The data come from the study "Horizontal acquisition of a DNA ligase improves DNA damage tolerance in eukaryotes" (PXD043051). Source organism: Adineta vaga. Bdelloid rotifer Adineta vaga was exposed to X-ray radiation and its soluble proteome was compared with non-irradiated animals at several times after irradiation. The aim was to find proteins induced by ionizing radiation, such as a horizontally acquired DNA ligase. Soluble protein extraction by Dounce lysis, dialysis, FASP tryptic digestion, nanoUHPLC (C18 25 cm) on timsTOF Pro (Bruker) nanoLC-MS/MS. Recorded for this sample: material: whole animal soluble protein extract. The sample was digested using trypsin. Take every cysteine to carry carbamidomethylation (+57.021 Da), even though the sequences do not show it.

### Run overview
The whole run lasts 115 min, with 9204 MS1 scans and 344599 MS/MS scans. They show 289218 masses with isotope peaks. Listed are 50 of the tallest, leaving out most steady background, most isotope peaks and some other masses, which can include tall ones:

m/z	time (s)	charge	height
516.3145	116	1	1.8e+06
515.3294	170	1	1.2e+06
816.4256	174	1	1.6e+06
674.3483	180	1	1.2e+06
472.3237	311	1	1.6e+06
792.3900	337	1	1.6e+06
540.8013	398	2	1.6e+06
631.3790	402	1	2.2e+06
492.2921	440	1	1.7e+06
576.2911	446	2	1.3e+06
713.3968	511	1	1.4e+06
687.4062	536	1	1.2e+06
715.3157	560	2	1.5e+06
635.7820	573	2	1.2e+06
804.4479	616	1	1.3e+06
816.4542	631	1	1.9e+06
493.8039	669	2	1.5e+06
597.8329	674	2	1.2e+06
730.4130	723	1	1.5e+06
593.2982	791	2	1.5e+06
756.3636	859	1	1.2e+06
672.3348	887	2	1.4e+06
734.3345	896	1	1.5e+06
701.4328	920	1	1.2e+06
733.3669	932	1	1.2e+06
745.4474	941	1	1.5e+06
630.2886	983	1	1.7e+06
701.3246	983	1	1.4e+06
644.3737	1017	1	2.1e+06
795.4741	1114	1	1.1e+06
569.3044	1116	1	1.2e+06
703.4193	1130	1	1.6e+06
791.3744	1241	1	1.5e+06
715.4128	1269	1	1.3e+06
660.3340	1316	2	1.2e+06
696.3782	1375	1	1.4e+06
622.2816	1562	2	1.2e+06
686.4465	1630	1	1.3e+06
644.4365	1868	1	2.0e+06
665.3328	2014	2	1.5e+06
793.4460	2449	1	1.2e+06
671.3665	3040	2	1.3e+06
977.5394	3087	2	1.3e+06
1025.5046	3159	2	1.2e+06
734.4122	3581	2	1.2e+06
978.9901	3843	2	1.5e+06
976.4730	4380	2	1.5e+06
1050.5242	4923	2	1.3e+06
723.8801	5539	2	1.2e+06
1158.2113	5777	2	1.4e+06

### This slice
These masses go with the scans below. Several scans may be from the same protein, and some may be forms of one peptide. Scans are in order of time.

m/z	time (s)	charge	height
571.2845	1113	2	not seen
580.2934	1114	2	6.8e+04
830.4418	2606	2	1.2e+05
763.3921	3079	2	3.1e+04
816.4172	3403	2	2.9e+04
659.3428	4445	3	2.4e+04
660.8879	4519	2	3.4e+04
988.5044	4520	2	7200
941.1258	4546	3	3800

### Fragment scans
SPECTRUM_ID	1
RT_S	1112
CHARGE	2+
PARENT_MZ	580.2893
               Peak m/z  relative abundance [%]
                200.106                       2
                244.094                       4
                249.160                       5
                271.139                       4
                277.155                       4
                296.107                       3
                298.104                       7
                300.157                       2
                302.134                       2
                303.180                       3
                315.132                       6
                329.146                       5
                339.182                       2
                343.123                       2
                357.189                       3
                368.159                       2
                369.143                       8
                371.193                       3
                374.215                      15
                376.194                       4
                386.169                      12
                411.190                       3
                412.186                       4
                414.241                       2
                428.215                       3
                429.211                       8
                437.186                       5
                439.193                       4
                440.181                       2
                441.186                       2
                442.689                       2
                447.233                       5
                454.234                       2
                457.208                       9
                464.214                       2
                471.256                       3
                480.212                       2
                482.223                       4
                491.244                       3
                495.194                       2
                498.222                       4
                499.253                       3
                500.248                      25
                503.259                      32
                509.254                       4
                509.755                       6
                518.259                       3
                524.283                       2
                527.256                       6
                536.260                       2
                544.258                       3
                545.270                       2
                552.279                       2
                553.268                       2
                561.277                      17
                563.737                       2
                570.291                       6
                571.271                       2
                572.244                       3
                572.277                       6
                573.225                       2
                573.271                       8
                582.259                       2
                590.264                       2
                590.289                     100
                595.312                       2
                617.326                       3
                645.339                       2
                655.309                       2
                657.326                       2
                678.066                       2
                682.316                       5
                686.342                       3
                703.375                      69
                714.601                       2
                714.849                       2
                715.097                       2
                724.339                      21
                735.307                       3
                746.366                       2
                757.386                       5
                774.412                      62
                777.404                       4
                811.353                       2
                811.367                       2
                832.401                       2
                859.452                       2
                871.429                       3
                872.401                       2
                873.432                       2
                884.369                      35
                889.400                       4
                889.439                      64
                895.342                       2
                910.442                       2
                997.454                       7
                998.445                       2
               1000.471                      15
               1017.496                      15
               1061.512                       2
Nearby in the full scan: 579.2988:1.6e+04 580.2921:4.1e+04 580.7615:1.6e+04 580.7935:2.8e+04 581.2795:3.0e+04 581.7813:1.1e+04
Candidates:
- AAQDALSEAQR (0.99)
Annotated peaks:
mz,ion
590.289,y5
703.375,y6
889.439,y8
774.412,y7
503.259,y4
500.248,y9-H2O(2+)
374.215,y3
1000.471,y9-NH3
1017.496,y9
386.169,b4
457.208,b5
429.211,a5
369.143,b4-NH3
573.271,y5-NH3
570.291,b6
572.277,y5-H2O
315.132,internal AQD
757.386,y7-NH3
329.146,internal EAQ
244.094,internal QD
271.139,b3
439.193,b5-H2O
509.254,y9(2+)
303.180,y2
357.189,y3-NH3
428.215,internal QDAL
686.342,y6-NH3
871.429,y8-H2O
368.159,b4-H2O
657.326,b7
553.268,b6-NH3
552.279,b6-H2O
440.181,b5-NH3
536.260,y10-NH3(2+)
872.401,y8-NH3
300.157,internal DAL

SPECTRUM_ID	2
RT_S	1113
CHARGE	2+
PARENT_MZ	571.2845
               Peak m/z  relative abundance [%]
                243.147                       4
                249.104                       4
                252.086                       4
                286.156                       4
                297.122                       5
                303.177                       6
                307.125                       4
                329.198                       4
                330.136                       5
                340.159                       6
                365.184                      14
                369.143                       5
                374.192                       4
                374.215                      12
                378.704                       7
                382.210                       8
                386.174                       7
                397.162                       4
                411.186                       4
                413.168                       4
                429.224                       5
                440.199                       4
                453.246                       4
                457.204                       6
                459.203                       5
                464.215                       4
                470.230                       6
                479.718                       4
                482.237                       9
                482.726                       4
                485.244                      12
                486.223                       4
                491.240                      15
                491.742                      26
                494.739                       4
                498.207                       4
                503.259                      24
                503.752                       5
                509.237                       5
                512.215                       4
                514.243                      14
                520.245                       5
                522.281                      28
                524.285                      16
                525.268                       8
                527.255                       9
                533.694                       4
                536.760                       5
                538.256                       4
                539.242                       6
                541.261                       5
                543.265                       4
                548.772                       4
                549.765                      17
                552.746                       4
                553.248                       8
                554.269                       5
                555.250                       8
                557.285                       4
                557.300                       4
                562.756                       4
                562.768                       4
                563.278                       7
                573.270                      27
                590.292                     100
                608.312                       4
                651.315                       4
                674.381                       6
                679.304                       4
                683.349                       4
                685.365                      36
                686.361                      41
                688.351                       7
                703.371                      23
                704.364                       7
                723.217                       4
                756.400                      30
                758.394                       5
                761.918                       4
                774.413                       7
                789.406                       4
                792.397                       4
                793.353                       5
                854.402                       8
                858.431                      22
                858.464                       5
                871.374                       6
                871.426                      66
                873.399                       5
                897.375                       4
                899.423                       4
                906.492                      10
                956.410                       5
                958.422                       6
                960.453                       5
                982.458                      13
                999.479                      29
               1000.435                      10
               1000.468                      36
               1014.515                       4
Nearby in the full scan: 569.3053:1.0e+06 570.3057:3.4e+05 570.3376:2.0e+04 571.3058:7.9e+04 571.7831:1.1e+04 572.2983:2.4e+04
Candidates: none found

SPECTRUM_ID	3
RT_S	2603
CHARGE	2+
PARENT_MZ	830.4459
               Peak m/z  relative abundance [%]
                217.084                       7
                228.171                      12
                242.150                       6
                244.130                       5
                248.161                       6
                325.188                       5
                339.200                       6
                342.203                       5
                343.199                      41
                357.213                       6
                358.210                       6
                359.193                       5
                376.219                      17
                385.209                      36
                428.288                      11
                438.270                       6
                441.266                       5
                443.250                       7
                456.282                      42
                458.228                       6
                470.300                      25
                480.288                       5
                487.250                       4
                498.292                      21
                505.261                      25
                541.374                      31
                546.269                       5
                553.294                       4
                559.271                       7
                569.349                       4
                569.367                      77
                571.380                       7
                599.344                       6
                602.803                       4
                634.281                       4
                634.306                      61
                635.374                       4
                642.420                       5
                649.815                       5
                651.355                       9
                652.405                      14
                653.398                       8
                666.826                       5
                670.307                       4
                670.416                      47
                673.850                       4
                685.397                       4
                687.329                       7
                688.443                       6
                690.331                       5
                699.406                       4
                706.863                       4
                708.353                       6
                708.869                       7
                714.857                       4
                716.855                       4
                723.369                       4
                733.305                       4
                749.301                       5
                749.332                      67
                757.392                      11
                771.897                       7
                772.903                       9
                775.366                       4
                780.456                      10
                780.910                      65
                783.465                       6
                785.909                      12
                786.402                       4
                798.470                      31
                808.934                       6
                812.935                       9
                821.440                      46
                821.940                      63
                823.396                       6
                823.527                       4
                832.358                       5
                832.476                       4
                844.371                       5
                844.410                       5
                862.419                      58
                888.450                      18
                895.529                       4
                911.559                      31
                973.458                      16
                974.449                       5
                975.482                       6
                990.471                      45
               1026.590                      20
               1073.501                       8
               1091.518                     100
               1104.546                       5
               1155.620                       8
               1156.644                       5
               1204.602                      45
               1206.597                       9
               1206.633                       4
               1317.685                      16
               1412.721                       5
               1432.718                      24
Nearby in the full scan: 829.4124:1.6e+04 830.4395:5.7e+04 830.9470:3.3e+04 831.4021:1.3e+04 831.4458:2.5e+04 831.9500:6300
Candidates: no reliable match

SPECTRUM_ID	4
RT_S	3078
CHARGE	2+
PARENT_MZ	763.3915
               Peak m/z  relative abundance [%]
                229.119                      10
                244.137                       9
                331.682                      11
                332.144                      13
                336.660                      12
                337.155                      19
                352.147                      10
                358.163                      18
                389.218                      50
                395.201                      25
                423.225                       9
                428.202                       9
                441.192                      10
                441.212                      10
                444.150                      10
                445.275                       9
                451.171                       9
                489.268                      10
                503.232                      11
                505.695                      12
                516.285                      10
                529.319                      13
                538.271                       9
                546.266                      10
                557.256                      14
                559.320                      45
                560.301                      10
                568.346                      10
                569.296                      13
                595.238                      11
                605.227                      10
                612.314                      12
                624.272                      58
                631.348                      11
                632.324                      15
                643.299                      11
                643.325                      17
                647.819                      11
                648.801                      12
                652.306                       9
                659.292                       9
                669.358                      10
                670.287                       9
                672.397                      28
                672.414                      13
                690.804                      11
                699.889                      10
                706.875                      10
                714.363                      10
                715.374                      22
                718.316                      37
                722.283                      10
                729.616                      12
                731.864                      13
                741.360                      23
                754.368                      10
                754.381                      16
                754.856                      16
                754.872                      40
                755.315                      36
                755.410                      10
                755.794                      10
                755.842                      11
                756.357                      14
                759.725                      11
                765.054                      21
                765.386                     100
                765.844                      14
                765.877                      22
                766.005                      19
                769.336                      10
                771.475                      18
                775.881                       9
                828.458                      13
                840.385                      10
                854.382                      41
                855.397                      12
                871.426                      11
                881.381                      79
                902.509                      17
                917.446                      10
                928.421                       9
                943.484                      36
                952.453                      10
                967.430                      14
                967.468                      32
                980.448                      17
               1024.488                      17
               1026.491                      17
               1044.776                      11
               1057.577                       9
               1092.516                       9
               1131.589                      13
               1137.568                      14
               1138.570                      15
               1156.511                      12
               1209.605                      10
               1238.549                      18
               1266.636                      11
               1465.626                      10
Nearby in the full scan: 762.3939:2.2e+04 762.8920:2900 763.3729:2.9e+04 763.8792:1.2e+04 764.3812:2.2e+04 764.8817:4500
Candidates: unknown

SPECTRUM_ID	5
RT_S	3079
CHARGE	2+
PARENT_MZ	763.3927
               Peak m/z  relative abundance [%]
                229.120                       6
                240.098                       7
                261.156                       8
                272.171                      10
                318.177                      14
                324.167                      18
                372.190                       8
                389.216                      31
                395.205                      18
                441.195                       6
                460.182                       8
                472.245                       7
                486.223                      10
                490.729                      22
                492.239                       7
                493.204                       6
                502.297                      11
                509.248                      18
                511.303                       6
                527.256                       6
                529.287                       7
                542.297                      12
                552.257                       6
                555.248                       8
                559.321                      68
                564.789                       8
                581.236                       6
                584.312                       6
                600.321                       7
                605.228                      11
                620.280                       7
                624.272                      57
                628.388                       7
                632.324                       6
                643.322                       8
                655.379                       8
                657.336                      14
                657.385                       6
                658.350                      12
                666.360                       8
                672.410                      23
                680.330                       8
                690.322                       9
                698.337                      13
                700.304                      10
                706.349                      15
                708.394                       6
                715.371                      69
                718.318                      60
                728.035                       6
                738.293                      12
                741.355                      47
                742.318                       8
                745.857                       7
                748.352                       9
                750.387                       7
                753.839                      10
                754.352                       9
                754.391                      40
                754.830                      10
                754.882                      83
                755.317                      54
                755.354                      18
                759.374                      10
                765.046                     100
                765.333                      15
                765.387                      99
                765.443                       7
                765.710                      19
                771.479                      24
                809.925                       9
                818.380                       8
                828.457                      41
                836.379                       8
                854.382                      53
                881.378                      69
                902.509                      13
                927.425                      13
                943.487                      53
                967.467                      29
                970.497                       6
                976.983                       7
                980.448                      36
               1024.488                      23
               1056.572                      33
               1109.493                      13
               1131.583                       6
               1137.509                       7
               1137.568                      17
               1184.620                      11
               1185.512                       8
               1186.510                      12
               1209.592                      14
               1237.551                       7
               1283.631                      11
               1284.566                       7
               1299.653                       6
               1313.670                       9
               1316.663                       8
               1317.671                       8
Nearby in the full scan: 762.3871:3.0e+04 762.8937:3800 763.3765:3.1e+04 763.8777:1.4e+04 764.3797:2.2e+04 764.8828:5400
Candidates:
- QVNAND[Dehydrated]MVIGLAGNK (0.75)
Annotated peaks:
mz,ion
754.882,prec-NH3(2+)
559.321,y6
624.272,b6
755.317,b7
854.382,b8
754.391,prec-H2O(2+)
389.216,y4
967.467,b9
771.479,y8
1024.488,b10
672.410,y7
395.205,b4-H2O
324.167,b3-H2O
509.248,b5-H2O
1137.568,b11
318.177,y3
902.509,y9
542.297,y6-NH3
738.293,b7-NH3
502.297,y5
1184.620,y12
655.379,y7-NH3
372.190,y4-NH3
836.379,b8-H2O
261.156,y2
527.256,b5

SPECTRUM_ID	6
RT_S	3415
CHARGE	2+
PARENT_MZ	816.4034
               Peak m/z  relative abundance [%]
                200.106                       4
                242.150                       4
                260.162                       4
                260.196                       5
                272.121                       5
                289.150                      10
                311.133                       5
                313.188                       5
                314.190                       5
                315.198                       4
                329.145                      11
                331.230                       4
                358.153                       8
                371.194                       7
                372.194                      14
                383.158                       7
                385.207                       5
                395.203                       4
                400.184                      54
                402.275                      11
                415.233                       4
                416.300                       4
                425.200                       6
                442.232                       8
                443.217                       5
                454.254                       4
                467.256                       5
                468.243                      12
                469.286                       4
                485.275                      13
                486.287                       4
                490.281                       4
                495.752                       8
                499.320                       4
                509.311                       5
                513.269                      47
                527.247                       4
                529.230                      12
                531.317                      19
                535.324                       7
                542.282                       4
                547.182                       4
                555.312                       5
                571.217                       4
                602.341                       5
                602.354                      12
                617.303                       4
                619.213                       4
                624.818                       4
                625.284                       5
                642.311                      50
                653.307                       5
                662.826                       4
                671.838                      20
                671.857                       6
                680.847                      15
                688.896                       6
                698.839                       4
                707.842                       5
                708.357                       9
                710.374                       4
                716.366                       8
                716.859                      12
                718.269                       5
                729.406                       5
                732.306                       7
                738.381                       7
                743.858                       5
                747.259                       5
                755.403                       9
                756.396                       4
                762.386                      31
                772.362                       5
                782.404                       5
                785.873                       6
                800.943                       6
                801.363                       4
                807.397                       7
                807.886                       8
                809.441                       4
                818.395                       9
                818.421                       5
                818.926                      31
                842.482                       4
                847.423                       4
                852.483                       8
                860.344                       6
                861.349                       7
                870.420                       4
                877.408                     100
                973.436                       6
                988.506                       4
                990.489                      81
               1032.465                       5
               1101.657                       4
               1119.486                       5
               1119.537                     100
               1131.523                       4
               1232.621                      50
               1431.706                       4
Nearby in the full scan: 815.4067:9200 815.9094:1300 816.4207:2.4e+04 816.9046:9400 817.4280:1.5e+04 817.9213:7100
Candidates: no confident match

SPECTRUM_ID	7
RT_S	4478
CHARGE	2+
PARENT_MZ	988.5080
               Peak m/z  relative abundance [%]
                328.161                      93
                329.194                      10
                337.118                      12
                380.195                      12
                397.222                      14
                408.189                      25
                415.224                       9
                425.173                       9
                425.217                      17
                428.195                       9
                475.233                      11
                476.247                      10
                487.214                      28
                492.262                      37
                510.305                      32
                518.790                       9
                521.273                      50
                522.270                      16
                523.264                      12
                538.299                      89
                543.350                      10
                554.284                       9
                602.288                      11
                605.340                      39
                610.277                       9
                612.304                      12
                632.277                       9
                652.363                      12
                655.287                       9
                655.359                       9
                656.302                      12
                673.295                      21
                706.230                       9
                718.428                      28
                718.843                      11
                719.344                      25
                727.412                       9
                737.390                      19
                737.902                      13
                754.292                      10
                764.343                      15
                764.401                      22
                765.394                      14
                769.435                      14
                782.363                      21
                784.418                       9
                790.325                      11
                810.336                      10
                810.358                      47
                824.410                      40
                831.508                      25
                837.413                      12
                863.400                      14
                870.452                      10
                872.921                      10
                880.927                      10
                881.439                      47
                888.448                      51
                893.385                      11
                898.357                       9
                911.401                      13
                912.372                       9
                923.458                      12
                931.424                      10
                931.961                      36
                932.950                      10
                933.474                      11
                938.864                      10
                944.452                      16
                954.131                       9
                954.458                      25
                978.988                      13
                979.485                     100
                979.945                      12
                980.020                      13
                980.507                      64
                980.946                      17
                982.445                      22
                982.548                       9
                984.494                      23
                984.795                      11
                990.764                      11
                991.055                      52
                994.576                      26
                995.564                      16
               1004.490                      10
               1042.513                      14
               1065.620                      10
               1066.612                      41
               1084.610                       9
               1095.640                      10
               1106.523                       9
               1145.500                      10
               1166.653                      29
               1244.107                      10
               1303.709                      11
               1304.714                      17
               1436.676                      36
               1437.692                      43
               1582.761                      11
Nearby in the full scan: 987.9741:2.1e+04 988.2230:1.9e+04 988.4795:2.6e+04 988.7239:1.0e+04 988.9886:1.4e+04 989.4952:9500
Candidates:
- LSGGGDWHTAYLLIYGPR (0.99)
Annotated peaks:
mz,ion
979.485,prec-H2O(2+)
888.448,y16(2+)
810.358,b8
824.410,b15(2+)
605.340,y5
492.262,y4
931.961,y17(2+)
1166.653,y10
718.428,y6
487.214,b6
994.576,y8
831.508,y7
982.445,b10
673.295,b7
782.363,a8
1304.714,y11 13C
911.401,b9
923.458,y17-NH3(2+)
652.363,y11(2+)
1303.709,y11
475.233,y4-NH3
893.385,b9-H2O
329.194,y3
1145.500,b11
1065.620,y9
655.287,b7-H2O

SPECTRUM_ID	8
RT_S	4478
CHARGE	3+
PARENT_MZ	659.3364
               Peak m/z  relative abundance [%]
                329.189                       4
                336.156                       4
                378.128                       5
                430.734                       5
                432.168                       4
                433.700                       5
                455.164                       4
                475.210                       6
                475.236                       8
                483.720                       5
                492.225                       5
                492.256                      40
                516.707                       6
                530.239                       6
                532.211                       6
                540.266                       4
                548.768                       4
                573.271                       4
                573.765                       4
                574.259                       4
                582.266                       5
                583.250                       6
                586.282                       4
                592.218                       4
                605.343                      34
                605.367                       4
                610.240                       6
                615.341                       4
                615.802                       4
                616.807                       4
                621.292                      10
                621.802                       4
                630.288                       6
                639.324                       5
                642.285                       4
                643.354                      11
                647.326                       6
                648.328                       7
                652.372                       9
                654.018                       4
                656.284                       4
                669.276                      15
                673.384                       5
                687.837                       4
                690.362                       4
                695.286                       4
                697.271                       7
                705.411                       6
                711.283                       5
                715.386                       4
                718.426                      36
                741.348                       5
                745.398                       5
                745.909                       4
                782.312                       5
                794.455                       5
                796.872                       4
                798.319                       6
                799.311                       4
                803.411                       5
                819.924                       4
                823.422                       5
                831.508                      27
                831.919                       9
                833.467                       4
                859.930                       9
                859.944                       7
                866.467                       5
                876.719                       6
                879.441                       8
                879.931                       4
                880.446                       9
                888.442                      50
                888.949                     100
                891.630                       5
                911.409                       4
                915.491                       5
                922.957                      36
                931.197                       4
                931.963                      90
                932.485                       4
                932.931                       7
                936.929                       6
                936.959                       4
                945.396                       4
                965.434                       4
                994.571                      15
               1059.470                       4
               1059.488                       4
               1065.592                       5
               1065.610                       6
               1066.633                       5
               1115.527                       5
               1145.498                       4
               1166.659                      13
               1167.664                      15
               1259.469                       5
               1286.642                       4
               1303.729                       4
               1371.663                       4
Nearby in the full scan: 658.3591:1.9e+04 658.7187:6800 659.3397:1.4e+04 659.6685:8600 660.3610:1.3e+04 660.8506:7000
The same neutral mass as scan 7, in a different charge state and at about the same time. Shared peaks include that scan's y7, y8, y9, y10, y11, y11(2+), y16(2+) and y17(2+).
Candidates:
- LSGGGDWHTAYLLIYGPR (0.99)
Annotated peaks:
mz,ion
888.949,y16(2+) 13C
931.963,y17(2+)
888.442,y16(2+)
492.256,y4
718.426,y6
922.957,y17-H2O(2+)
605.343,y5
831.508,y7
1167.664,y10 13C
994.571,y8
1166.659,y10
643.354,y11-H2O(2+)
859.930,y15(2+)
652.372,y11(2+)
475.236,y4-NH3
879.441,y16-H2O(2+)
1065.610,y9
745.398,y12(2+)
1145.498,b11
879.931,y16-NH3(2+)
329.189,y3
911.409,b9
336.156,internal TAY
1371.663,b13
1303.729,y11

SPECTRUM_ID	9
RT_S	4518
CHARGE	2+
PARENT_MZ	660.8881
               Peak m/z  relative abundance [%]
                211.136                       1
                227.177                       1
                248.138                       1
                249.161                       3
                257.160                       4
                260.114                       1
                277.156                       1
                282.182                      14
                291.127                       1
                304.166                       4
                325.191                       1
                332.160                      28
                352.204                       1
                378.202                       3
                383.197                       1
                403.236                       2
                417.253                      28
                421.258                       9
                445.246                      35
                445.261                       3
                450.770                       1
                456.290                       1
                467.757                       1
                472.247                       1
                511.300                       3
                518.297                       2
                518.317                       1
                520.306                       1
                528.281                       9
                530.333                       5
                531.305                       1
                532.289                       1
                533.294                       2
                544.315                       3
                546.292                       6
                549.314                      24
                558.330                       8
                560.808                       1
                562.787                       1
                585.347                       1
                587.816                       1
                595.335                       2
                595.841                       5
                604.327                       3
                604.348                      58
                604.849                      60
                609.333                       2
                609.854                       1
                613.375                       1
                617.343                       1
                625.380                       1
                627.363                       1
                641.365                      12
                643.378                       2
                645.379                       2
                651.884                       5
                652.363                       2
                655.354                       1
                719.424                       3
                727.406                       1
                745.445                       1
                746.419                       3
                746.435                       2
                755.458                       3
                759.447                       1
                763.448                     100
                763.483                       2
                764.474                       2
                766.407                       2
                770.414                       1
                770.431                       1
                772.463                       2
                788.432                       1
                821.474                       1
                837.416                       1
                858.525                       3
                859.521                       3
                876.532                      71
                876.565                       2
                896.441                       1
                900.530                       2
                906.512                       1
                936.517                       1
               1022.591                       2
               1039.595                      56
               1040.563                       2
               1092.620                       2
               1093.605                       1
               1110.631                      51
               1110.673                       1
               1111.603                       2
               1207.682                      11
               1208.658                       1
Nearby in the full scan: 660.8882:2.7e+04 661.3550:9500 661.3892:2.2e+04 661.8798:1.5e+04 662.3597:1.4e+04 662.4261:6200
Candidates:
- LPAYLTIQFVR (0.99)
Annotated peaks:
mz,ion
763.448,y6
876.532,y7
604.849,y10(2+) 13C
604.348,y10(2+)
1039.595,y8
1110.631,y9
445.246,b4
417.253,a4
332.160,internal PAY
549.314,y4
282.182,b3
641.365,b6-H2O
1207.682,y10
421.258,y3
558.330,b5
546.292,internal PAYLT
651.884,prec-H2O(2+)
530.333,a5
257.160,y2-NH3
249.161,internal YL-CO
746.419,y6-NH3
858.525,y7-H2O
511.300,y8-H2O(2+)
378.202,internal YLT
645.379,y5-NH3
1092.620,y9-H2O
900.530,b8
772.463,b7
595.335,y10-H2O(2+)
532.289,y4-NH3
745.445,y6-H2O
520.306,y8(2+)
531.305,y4-H2O
277.156,internal YL
1093.605,y9-NH3

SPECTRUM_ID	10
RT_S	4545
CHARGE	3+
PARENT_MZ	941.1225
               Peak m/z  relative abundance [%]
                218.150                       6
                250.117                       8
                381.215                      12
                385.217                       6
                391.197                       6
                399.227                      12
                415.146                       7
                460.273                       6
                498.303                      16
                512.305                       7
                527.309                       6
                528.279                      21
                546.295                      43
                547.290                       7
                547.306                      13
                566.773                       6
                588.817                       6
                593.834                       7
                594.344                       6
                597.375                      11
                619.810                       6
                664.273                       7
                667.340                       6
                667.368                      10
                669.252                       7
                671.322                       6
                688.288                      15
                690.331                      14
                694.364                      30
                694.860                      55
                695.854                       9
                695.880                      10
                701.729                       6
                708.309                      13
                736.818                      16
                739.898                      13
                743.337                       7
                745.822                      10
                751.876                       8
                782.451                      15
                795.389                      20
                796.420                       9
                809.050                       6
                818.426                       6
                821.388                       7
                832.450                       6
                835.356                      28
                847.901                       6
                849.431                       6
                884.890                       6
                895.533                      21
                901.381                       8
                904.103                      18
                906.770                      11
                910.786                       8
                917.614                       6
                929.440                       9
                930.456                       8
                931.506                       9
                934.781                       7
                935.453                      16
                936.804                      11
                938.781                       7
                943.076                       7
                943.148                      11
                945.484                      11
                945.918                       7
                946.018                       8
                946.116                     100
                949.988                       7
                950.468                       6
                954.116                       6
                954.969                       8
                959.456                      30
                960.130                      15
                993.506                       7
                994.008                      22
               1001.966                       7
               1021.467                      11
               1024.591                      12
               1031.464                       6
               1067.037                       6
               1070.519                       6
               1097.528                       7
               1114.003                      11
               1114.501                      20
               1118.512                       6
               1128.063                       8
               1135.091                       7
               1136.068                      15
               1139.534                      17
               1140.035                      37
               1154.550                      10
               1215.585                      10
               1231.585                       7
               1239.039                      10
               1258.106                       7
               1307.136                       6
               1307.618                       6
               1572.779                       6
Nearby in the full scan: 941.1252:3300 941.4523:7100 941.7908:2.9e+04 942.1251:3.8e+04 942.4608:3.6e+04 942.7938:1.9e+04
Candidates: none found

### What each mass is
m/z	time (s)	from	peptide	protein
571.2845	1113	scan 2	no label	-
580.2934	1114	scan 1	AAQDALSEAQR	F-ATPase delta subunit (A0A814Y0E3)
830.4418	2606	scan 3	no label	-
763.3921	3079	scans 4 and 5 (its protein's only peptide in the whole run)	QVNAND[Dehydrated]MVIGLAGNK (uncertain)	Uncharacterized protein (A0A815W2H2), if the peptide is right (rests on one peptide)
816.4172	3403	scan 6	no label	-
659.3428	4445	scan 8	LSGGGDWHTAYLLIYGPR	Ubiquitin carboxyl-terminal hydrolase (A0A815C5P6)
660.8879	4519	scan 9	LPAYLTIQFVR	Ubiquitin carboxyl-terminal hydrolase (A0A815C5P6)
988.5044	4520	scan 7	LSGGGDWHTAYLLIYGPR	Ubiquitin carboxyl-terminal hydrolase (A0A815C5P6)
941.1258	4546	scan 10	no label	-

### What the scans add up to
- Scans 7, 8 and 9: 2 peptides of Ubiquitin carboxyl-terminal hydrolase (IZO911_LOCUS32954, A0A815C5P6, Adineta steineri). These scans cover residues 317-327 and 464-481 of its 513 residues.